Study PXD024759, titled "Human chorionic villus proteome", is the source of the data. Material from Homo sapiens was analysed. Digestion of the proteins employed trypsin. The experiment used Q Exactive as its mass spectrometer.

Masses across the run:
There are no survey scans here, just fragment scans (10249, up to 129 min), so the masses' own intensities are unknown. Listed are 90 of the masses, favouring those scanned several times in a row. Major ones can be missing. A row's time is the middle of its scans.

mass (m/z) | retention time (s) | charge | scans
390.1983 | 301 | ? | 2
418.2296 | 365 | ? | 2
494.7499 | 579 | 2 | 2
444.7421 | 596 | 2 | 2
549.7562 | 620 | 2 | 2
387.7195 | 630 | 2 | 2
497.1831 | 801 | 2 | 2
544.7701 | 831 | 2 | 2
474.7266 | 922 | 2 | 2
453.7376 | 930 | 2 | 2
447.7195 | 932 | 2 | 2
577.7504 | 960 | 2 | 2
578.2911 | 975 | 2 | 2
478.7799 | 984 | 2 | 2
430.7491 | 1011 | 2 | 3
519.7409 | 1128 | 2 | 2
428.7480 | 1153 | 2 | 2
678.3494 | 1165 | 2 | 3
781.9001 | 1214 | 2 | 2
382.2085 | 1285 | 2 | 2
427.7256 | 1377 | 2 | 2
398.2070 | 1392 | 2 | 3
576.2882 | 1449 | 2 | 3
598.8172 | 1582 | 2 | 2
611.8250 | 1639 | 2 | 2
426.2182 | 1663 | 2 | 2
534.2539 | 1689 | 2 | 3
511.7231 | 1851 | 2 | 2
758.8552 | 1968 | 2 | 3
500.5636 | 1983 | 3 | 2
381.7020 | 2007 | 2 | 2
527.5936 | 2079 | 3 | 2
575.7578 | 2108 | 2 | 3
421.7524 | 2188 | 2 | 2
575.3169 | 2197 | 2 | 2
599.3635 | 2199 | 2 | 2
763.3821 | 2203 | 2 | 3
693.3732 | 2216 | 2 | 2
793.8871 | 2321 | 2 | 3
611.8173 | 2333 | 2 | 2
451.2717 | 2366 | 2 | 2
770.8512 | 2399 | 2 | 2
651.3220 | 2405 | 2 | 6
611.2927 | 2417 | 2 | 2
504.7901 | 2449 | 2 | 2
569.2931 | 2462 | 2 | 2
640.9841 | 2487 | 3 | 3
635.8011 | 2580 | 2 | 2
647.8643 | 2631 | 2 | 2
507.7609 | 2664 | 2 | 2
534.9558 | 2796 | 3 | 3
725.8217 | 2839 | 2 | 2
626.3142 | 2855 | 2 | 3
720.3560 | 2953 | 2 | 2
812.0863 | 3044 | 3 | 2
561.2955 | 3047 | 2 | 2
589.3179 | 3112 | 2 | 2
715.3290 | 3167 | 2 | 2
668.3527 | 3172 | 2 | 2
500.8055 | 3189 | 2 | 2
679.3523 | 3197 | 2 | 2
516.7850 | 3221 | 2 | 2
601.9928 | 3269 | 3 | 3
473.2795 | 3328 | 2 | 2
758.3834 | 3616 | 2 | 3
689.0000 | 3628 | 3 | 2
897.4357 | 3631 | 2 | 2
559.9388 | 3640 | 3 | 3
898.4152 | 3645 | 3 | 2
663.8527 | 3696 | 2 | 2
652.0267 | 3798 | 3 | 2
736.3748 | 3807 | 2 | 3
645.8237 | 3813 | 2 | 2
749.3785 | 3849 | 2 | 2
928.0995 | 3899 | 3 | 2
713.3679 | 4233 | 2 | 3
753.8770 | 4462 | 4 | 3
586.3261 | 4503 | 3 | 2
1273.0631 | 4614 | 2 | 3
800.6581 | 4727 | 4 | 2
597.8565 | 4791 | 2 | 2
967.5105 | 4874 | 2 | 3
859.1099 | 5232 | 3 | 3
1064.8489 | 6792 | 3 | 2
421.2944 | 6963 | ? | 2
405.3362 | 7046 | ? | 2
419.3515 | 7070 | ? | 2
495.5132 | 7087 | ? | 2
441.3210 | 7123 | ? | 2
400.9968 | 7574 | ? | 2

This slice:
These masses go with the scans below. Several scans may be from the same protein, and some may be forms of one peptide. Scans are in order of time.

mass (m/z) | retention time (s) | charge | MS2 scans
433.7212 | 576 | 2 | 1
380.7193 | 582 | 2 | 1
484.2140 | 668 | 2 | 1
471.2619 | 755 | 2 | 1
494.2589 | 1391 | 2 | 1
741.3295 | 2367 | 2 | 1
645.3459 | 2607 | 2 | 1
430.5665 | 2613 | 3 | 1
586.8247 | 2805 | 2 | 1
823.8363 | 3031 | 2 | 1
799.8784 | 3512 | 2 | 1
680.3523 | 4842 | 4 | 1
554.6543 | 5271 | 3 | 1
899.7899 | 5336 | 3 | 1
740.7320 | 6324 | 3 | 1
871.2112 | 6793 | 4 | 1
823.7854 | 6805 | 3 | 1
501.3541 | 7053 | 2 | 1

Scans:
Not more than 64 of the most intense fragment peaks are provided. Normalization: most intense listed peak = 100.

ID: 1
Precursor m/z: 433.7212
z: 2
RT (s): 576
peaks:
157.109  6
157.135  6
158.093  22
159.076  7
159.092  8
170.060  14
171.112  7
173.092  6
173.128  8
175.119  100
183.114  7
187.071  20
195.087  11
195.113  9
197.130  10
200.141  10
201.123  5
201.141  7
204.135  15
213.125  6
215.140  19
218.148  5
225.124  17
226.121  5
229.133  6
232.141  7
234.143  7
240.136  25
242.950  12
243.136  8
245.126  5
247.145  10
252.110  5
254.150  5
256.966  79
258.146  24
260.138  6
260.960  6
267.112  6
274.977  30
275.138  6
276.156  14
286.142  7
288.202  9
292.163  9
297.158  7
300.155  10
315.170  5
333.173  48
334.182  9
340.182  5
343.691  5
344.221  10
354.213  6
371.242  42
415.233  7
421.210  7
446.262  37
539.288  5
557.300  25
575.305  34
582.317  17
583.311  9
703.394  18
What it could be: unassigned

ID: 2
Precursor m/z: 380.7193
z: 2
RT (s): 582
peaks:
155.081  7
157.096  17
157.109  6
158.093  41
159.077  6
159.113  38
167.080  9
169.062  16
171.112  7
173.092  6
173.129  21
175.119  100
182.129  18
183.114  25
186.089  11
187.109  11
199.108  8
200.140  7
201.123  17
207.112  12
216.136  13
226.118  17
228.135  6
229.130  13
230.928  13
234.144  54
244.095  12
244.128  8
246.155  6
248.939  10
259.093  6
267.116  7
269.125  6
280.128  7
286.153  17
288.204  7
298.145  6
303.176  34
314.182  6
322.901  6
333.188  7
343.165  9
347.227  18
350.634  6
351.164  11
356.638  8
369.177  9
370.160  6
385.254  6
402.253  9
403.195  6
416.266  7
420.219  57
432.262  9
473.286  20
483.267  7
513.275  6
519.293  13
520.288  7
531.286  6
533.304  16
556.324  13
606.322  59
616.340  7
What it could be:
1. REAVAGR selected as M+2 (confidence 70%)
Source protein: Small nuclear ribonucleoprotein Sm D1 (SNRPD1, P62314), if the peptide is right
Annotated peaks:
y1-H2O: 157.109
y1-NH3: 158.093
y1: 175.119
VAG internal: 228.135
b2-NH3: 269.125
b2: 286.153
y3: 303.176
y4: 402.253
y5: 473.286

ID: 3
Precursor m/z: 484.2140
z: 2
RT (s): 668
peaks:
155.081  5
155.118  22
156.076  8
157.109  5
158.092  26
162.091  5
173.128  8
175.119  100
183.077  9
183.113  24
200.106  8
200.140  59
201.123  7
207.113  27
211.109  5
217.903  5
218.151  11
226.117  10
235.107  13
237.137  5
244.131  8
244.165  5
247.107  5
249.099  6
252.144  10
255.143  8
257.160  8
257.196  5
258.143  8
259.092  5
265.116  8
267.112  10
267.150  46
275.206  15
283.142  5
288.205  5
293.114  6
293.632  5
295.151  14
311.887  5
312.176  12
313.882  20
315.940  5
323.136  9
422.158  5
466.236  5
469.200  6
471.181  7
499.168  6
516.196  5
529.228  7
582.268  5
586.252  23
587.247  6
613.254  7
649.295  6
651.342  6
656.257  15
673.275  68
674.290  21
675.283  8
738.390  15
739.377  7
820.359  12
What it could be:
1. FFSGGC[Carbamidomethyl]HR (confidence 99%)
Source protein: Tissue factor pathway inhibitor 2 (TFPI2, P48307)
Annotated peaks:
y1-H2O: 157.109
y1-NH3: 158.092
y1: 175.119
FS-CO internal: 207.113
FS internal: 235.107
y4 2+: 265.116
a2: 267.150
y5 2+: 293.632
y2-NH3: 295.151
y2: 312.176
y4: 529.228
y5: 586.252
b6: 656.257
y6: 673.275
y7: 820.359

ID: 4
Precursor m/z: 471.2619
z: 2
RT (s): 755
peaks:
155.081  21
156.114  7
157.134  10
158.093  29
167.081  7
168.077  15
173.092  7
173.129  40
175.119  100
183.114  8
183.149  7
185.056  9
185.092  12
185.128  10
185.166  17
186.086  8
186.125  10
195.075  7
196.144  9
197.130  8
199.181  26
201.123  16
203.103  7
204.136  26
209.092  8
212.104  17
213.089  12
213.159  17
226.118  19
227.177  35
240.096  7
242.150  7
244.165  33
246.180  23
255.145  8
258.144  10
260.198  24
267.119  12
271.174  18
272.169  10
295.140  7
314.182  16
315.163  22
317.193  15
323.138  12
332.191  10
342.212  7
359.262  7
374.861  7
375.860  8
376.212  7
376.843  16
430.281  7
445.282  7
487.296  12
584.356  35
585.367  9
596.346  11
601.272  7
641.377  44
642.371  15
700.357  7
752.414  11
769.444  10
What it could be:
1. ATQGPGLAAR (confidence 99%)
Source protein: LEM domain-containing protein 2 (LEMD2, Q8NC56)
Annotated peaks:
b2-H2O: 155.081
y1-NH3: 158.093
b2: 173.092
y1: 175.119
GPG internal: 212.104
GLA internal: 242.150
y3: 317.193
y4: 430.281
y5: 487.296
y6: 584.356
y7: 641.377
y8-NH3: 752.414
y8: 769.444

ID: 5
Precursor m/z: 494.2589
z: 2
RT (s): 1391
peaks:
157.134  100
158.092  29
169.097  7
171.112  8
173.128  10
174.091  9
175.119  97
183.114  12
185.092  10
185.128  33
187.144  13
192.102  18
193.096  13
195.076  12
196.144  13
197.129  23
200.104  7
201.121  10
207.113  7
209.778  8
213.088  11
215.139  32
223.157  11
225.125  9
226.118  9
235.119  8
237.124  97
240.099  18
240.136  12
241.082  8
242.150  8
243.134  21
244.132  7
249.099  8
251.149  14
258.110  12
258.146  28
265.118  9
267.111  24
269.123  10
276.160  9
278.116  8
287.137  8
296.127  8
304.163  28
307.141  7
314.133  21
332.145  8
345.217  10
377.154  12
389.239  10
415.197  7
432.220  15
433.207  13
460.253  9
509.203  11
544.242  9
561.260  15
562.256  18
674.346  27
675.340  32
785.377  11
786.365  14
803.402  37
What it could be: none found

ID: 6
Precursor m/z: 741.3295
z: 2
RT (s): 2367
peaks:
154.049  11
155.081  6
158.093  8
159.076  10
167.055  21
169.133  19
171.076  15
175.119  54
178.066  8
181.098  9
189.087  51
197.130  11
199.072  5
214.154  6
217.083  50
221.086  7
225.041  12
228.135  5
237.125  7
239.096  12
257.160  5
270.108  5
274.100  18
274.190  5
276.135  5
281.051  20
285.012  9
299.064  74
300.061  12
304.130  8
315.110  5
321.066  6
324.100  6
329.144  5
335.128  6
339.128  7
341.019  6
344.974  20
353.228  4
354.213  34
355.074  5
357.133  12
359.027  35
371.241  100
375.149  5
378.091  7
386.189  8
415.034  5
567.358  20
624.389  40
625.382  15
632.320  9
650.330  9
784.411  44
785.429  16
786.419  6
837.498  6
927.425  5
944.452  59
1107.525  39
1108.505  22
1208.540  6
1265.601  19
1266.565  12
What it could be:
1. SEGTYC[Carbamidomethyl]C[Carbamidomethyl]GPVPVR (confidence 99%)
Source protein: Protein-glutamine gamma-glutamyltransferase 2 (TGM2, P21980)
Annotated peaks:
GP internal: 155.081
y1-NH3: 158.093
GT internal: 159.076
PV-CO internal: 169.133
y1: 175.119
a2: 189.087
PV internal: 197.130
b2-H2O: 199.072
b2: 217.083
y2-NH3: 257.160
b3: 274.100
y2: 274.190
C[Carbamidomethyl]GP internal: 315.110
YC[Carbamidomethyl] internal: 324.100
y3-H2O: 353.228
y3-NH3: 354.213
b4-H2O: 357.133
y3: 371.241
b4: 375.149
C[Carbamidomethyl]C[Carbamidomethyl]G internal: 378.091
y5: 567.358
y6: 624.389
y7: 784.411
y8-NH3: 927.425
y8: 944.452
y9: 1107.525
y10: 1208.540
y11: 1265.601

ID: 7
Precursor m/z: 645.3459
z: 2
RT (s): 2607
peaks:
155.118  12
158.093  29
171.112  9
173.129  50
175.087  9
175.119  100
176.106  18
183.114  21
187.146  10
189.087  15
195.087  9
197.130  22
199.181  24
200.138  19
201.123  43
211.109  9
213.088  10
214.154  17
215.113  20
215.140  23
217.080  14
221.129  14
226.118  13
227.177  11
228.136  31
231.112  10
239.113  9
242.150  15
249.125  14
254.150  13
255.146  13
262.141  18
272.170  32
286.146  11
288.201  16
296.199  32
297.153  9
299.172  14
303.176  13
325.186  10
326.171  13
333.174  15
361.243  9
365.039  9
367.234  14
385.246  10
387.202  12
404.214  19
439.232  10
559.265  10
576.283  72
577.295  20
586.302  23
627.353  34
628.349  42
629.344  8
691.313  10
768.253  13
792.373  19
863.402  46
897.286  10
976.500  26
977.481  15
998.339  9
What it could be:
1. LSIIATDHTYR (confidence 99%)
Source protein: Collagen alpha-1(VI) chain (COL6A1, P12109)
Annotated peaks:
y1-NH3: 158.093
a2: 173.129
y1: 175.119
b2-H2O: 183.114
b2: 201.123
b3-H2O: 296.199
SIIA internal: 385.246
y3: 439.232
y4-NH3: 559.265
y4: 576.283
y5: 691.313
y6: 792.373
y7: 863.402
y8: 976.500

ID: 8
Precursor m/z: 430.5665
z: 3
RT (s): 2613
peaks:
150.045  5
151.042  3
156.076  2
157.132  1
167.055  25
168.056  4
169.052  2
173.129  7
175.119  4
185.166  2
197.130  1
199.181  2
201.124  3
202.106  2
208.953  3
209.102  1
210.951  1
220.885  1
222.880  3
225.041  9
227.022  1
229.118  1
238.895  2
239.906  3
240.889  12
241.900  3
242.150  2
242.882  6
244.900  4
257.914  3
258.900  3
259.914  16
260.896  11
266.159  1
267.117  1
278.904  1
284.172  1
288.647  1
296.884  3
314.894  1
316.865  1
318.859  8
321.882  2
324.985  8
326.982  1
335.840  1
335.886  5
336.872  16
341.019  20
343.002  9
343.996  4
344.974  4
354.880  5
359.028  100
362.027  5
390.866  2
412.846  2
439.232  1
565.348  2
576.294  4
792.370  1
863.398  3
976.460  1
The same neutral mass as scan 7, in a different charge state and at about the same time. Shared peaks include scan 7's b2, y1, y3, y4, y6 and y7.
What it could be:
1. LSIIATDHTYR (confidence 90%)
Source protein: Collagen alpha-1(VI) chain (COL6A1, P12109)
Annotated peaks:
a2: 173.129
y1: 175.119
b2: 201.124
y4 2+: 288.647
y3: 439.232
y4: 576.294
y6: 792.370
y7: 863.398

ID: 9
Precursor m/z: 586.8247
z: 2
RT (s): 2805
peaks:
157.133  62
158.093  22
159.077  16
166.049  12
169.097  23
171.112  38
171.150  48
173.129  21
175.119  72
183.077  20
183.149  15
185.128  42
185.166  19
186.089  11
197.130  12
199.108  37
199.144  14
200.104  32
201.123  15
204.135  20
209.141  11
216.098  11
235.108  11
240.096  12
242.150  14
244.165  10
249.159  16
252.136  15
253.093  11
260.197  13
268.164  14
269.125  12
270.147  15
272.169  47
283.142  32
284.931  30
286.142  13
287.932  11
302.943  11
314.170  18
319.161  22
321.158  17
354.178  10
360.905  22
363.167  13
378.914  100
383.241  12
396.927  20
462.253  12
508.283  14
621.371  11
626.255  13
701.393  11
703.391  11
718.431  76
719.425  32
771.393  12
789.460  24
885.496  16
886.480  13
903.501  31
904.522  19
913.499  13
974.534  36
What it could be:
1. TPANAPIGLYR (confidence 99%)
Source protein: Protein-glutamine gamma-glutamyltransferase 2 (TGM2, P21980)
Annotated peaks:
y1-NH3: 158.093
a2: 171.112
y1: 175.119
b2: 199.108
a3: 242.150
b3-H2O: 252.136
PIG internal: 268.164
b3: 270.147
PAN internal: 283.142
y2-NH3: 321.158
PANA internal: 354.178
y4: 508.283
y5: 621.371
y6-NH3: 701.393
y6: 718.431
y7: 789.460
y8-NH3: 886.480
y8: 903.501
y9: 974.534

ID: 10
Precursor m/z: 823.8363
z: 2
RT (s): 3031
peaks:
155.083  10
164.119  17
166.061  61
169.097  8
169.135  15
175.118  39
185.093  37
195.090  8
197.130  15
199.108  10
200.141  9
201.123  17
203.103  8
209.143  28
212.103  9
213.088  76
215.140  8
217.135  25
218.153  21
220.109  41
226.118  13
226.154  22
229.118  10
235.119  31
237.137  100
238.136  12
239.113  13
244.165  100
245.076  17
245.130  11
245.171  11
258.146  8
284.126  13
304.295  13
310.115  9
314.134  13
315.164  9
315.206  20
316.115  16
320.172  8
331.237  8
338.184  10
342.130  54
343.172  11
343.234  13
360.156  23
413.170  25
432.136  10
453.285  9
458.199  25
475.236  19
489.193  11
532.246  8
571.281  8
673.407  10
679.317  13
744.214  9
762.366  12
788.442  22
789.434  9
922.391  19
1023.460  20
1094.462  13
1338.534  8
What it could be:
1. FPDEATC[Carbamidomethyl]M[Oxidation]GFC[Carbamidomethyl]APK (confidence 99%)
Source protein: Tissue factor pathway inhibitor 2 (TFPI2, P48307)
Annotated peaks:
a2: 217.135
y2-H2O: 226.154
y2: 244.165
b2: 245.130
y3: 315.206
b3: 360.156
y4-NH3: 458.199
y4: 475.236
b4: 489.193
y6: 679.317
y7-CH4SO: 762.366
y8-CH4SO: 922.391

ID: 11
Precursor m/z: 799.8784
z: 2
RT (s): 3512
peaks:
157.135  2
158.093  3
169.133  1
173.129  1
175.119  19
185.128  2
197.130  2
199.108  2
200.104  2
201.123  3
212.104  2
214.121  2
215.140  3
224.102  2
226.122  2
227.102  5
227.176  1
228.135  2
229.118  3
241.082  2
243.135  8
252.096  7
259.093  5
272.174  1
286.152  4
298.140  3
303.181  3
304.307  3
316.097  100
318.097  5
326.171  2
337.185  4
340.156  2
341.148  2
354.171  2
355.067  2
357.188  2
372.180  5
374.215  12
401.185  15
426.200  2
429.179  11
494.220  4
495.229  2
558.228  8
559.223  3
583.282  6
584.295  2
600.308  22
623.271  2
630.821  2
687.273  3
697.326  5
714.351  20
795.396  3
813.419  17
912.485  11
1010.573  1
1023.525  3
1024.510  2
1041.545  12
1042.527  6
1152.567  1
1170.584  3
What it could be:
1. [Gln->pyro-Glu]-QGM[Oxidation]LEEVVNPEAQR (confidence 99%)
Source protein: Cholesterol side-chain cleavage enzyme, mitochondrial (CYP11A1, P05108)
Annotated peaks:
y1-NH3: 158.093
y1: 175.119
PE-CO internal: 199.108
AQ internal: 200.104
EV-CO internal: 201.123
NP internal: 212.104
VN internal: 214.121
LE-CO internal: 215.140
PE internal: 227.102
EV internal: 229.118
EE-H2O internal: 241.082
LE internal: 243.135
b3-CH4SO: 252.096
EE internal: 259.093
y2-NH3: 286.152
PEA internal: 298.140
y2: 303.181
b3: 316.097
NPE internal: 341.148
y3-NH3: 357.188
LEE internal: 372.180
y3: 374.215
a4: 401.185
PEAQ internal: 426.200
b4: 429.179
b5: 558.228
y5-NH3: 583.282
y5: 600.308
b6-CH4SO: 623.271
b6: 687.273
y6-NH3: 697.326
y6: 714.351
y7-H2O: 795.396
y7: 813.419
y8: 912.485
y9-H2O: 1023.525
y9-NH3: 1024.510
y9: 1041.545
y10-H2O: 1152.567
y10: 1170.584

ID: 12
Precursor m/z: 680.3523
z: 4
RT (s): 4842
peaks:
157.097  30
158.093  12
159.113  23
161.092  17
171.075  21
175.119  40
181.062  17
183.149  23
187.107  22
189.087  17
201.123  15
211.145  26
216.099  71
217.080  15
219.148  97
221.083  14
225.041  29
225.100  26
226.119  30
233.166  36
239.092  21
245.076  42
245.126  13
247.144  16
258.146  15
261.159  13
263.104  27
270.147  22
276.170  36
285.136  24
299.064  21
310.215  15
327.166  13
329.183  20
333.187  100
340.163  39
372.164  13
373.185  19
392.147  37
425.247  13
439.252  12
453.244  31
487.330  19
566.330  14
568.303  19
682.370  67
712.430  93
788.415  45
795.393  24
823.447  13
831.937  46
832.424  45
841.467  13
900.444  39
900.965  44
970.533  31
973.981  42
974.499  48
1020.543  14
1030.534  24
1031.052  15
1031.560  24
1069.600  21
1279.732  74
What it could be:
1. GVTSVSQIFHSPDLAIRDTFVN[Deamidated]ASR (confidence 85%)
Source protein: Plasma protease C1 inhibitor (SERPING1, P05155)
Annotated peaks:
b2: 157.097
y1-NH3: 158.093
y1: 175.119
y4-NH3 2+: 216.099
y2-NH3: 245.126
b3: 258.146
b4-H2O: 327.166
SQI internal: 329.183
y3: 333.187
FHS internal: 372.164
RDT internal: 373.185
y12 2+: 682.370
y14 2+: 788.415
y7: 795.393
y15 2+: 831.937
y16 2+: 900.444
y17 2+: 973.981
y18 2+: 1030.534

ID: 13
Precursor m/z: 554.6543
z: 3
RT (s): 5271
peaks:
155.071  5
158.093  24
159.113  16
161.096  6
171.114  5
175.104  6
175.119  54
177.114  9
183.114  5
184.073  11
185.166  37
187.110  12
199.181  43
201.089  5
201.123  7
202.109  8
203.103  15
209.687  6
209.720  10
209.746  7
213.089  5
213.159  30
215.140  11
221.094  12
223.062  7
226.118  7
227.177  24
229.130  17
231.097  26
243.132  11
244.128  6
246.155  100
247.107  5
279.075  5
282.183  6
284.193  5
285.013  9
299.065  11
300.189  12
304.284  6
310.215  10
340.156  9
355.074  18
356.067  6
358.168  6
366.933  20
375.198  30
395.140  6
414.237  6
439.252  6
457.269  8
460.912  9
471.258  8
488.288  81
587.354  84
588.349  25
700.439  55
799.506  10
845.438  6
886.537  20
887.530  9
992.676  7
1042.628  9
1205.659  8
What it could be:
1. LLTEYGVSVLVLEAR (confidence 99%)
Source protein: Amine oxidase [flavin-containing] A (MAOA, P21397)
Annotated peaks:
y1-NH3: 158.093
VS-CO internal: 159.113
y1: 175.119
VL-CO internal: 185.166
VS internal: 187.110
a2: 199.181
EA internal: 201.089
TE-CO internal: 203.103
TE-H2O internal: 213.089
VL internal: 213.159
LT internal: 215.140
YG internal: 221.094
GVS-H2O internal: 226.118
b2: 227.177
y2-NH3: 229.130
TE internal: 231.097
GVS internal: 244.128
y2: 246.155
b3-H2O: 310.215
y3-NH3: 358.168
y3: 375.198
b4-H2O: 439.252
b4: 457.269
y4-NH3: 471.258
y4: 488.288
y5: 587.354
y6: 700.439
y7: 799.506
b8-H2O: 845.438
y8: 886.537
y10: 1042.628

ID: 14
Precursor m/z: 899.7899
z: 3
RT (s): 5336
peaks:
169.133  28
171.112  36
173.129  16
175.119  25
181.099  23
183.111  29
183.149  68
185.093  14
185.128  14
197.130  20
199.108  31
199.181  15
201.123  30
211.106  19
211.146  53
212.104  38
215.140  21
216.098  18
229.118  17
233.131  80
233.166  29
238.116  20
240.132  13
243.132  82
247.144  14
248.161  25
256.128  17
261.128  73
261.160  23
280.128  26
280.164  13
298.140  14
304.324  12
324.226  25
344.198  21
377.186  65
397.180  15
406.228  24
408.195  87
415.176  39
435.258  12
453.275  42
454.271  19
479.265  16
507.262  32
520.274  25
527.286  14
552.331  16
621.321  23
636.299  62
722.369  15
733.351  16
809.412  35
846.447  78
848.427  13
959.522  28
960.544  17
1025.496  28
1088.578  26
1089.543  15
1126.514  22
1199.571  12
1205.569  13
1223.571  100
What it could be:
1. M[Oxidation]LFVEPILEVSSLPTTN[Deamidated]STTNSATK (confidence 95%)
Source protein: Plasma protease C1 inhibitor (SERPING1, P05155)
Annotated peaks:
b2-CH4SO: 197.130
a2: 233.131
y2: 248.161
b2: 261.128
PIL internal: 324.226
b3-CH4SO: 344.198
y4: 406.228
b3: 408.195
a4: 479.265
b4: 507.262
y5: 520.274
y6: 621.321
b5: 636.299
y7: 722.369
b6: 733.351
y8: 809.412
b7: 846.447
b8: 959.522
b9: 1088.578
y11: 1126.514
y12-H2O: 1205.569
y12: 1223.571

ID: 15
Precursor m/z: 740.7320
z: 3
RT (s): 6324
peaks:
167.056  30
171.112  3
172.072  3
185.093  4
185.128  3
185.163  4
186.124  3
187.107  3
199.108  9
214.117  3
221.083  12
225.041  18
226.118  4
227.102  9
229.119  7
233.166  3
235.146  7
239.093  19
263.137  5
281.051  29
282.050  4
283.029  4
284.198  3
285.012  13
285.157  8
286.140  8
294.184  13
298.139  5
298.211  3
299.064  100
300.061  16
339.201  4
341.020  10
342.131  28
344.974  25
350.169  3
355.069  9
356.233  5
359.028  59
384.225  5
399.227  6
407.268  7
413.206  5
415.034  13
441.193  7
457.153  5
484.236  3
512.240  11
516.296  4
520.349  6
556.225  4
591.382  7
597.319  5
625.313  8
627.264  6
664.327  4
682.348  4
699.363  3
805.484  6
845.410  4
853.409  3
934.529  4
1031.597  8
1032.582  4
What it could be:
1. LGNVESVYVIDPEDVALLFK (confidence 90%)
Source protein: Cholesterol side-chain cleavage enzyme, mitochondrial (CYP11A1, P05108)
Annotated peaks:
b2: 171.112
b3: 285.157
y2: 294.184
a4: 356.233
b4: 384.225
y3: 407.268
y9 2+: 516.296
y4: 520.349
y5: 591.382
b7-NH3: 682.348
b7: 699.363
y7: 805.484
b8-NH3: 845.410
y8: 934.529
y9: 1031.597

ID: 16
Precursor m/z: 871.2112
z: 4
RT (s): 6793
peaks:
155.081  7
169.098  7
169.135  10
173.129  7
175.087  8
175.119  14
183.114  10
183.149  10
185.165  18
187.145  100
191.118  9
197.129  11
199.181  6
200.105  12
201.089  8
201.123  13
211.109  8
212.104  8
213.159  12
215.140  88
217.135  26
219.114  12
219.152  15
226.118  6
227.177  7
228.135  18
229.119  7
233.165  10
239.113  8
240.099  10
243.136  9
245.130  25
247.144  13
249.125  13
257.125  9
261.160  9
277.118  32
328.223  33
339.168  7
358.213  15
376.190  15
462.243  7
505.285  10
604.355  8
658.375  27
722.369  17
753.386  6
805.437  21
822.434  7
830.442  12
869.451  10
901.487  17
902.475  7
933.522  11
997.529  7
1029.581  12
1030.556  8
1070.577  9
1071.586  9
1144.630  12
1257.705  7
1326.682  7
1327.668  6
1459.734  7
What it could be: not identified

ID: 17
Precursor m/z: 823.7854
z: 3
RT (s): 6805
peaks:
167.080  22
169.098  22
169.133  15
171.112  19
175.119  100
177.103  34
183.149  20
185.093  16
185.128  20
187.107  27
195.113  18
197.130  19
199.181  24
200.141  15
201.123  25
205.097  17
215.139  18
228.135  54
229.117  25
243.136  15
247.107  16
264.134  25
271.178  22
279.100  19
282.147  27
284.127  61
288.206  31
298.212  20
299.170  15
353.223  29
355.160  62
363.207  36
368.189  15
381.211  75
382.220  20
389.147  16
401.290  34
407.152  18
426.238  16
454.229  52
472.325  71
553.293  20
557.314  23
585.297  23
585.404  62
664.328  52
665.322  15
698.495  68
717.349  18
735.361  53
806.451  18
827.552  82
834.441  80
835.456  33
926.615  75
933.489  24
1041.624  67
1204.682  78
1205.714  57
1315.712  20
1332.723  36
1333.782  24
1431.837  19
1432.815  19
What it could be:
1. GFPPSVPADAVVQYDVELIALIR (confidence 99%)
Source protein: Peptidyl-prolyl cis-trans isomerase FKBP11 (FKBP11, Q9NYL4)
Annotated peaks:
y1: 175.119
a2: 177.103
b2: 205.097
PPS-H2O internal: 264.134
y2-NH3: 271.178
PPS internal: 282.147
PAD internal: 284.127
y2: 288.206
LIA internal: 298.212
PADA internal: 355.160
PPSV internal: 381.211
y3: 401.290
PADAV internal: 454.229
y4: 472.325
b6: 585.297
y5: 585.404
y6: 698.495
y8: 926.615
y9: 1041.624
y10: 1204.682
y11-NH3: 1315.712
y12: 1431.837

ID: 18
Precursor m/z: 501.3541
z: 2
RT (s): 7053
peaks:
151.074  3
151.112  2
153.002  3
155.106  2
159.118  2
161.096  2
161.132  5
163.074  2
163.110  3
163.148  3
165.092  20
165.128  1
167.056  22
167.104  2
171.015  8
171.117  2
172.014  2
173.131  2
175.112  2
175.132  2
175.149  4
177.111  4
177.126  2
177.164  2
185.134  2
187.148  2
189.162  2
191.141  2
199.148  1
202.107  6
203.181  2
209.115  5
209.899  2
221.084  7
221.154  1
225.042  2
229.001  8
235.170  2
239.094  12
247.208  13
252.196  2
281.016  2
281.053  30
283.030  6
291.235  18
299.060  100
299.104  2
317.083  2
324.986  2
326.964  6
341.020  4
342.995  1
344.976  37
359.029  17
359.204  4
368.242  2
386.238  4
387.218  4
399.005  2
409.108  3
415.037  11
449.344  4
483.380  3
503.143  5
What it could be: no peptide assigned

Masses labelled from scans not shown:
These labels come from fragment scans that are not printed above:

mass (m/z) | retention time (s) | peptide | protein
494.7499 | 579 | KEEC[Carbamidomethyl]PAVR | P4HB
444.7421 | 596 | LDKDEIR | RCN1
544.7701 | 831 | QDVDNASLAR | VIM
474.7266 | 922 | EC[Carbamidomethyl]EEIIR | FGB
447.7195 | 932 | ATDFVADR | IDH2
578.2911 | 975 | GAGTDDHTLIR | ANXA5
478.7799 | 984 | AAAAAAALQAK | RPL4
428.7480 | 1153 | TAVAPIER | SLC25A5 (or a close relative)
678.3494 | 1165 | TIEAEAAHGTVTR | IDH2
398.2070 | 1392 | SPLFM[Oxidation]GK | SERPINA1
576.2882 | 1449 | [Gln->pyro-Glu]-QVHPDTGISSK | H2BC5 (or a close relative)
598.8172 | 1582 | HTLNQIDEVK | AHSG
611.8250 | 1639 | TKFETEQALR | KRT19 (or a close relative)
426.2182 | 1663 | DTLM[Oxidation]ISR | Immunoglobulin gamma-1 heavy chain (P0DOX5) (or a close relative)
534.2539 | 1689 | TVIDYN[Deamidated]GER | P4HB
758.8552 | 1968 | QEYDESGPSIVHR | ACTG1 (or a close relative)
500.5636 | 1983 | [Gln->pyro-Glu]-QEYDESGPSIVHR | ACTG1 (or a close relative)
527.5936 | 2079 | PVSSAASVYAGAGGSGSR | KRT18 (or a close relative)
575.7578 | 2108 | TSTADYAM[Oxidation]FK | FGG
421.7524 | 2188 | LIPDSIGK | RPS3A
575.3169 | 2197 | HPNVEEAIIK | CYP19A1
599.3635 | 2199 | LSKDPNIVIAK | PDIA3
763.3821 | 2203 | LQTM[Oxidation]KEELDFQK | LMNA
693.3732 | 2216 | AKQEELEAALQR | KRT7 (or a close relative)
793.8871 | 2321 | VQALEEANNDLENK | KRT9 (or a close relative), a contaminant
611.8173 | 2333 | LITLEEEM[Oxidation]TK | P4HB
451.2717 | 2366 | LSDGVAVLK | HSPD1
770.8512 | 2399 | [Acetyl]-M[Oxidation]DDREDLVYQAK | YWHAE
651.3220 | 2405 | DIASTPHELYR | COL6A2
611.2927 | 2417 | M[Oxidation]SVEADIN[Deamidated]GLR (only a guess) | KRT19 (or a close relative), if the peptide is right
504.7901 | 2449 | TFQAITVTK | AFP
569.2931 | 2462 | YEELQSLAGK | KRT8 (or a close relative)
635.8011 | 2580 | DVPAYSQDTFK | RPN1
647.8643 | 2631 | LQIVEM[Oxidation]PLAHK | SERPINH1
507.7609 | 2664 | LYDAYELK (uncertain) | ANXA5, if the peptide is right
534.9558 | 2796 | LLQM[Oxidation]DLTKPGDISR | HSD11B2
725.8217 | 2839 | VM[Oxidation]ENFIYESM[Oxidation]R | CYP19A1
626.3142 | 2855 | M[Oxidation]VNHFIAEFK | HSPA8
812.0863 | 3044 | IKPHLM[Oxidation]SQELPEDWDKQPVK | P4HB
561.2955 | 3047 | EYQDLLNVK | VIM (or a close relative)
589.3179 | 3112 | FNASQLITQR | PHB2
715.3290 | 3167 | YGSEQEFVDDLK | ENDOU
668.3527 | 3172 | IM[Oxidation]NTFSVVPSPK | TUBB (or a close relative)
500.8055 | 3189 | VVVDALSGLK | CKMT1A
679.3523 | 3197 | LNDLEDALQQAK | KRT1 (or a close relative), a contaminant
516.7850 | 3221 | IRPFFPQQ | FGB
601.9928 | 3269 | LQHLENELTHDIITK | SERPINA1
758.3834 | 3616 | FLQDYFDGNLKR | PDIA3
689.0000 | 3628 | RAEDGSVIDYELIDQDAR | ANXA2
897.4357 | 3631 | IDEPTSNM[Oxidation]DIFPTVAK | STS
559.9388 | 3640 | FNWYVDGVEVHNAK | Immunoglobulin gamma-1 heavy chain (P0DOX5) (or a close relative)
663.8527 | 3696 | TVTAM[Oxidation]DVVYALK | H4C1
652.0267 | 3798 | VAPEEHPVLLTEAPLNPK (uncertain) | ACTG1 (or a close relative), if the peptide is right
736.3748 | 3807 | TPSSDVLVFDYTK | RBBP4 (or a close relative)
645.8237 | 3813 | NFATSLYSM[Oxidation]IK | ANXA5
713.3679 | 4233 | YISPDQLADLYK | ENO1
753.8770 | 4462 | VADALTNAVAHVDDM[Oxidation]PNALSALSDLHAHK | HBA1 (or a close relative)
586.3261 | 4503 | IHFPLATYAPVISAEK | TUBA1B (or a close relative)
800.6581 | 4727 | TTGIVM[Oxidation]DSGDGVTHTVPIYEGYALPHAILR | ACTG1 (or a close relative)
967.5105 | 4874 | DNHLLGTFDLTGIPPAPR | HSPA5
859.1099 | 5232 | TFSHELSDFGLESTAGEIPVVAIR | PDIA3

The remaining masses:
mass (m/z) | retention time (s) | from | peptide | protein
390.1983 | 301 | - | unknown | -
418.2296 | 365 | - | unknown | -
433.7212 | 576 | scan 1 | unknown | -
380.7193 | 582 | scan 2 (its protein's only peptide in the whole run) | REAVAGR selected as M+2 (uncertain) | SNRPD1, if the peptide is right (rests on one peptide)
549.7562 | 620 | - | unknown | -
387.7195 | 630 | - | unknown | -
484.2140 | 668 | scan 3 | FFSGGC[Carbamidomethyl]HR | TFPI2
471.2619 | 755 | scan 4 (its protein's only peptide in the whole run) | ATQGPGLAAR | LEMD2 (rests on one peptide)
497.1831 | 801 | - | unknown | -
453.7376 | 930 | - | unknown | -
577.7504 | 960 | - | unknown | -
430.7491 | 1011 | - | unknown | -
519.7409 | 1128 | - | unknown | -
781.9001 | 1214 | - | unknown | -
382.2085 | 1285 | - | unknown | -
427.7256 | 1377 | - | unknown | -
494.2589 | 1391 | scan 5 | unknown | -
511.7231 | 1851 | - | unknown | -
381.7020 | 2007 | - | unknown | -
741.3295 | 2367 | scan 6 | SEGTYC[Carbamidomethyl]C[Carbamidomethyl]GPVPVR | TGM2
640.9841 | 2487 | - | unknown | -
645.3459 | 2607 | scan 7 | LSIIATDHTYR | COL6A1
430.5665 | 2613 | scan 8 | LSIIATDHTYR | COL6A1
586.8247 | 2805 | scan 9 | TPANAPIGLYR | TGM2
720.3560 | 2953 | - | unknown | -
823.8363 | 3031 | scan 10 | FPDEATC[Carbamidomethyl]M[Oxidation]GFC[Carbamidomethyl]APK | TFPI2
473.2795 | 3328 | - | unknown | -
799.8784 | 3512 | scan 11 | [Gln->pyro-Glu]-QGM[Oxidation]LEEVVNPEAQR | CYP11A1
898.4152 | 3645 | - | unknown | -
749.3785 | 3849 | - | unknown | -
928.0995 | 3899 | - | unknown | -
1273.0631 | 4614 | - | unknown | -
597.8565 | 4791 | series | likely an ethoxylated polymer, in a series with steps of C2H4O | -
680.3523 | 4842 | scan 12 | GVTSVSQIFHSPDLAIRDTFVN[Deamidated]ASR | SERPING1
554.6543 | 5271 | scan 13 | LLTEYGVSVLVLEAR | MAOA
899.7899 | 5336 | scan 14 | M[Oxidation]LFVEPILEVSSLPTTN[Deamidated]STTNSATK | SERPING1
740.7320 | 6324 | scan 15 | LGNVESVYVIDPEDVALLFK | CYP11A1
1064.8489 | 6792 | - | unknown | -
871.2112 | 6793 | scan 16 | unknown | -
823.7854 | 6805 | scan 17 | GFPPSVPADAVVQYDVELIALIR | FKBP11
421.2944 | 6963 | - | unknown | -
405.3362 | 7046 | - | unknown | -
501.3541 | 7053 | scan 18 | unknown | -
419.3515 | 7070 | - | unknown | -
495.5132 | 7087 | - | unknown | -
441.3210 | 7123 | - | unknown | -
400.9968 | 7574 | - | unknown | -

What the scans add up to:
- Scans 3 and 10: 2 peptides of Tissue factor pathway inhibitor 2 (TFPI2, P48307). These scans cover residues 125-132 and 139-152 of its 235 residues.
- Scans 6 and 9: 2 peptides of Protein-glutamine gamma-glutamyltransferase 2 (TGM2, P21980). These scans cover residues 106-116 and 365-377 of its 687 residues.
- Scans 11 and 15: 2 peptides of Cholesterol side-chain cleavage enzyme, mitochondrial (CYP11A1, P05108). These scans cover residues 93-112 and 219-232 of its 521 residues.
- Scans 12 and 14: 2 peptides of Plasma protease C1 inhibitor (SERPING1, P05155). These scans cover residues 53-77 and 217-241 of its 500 residues.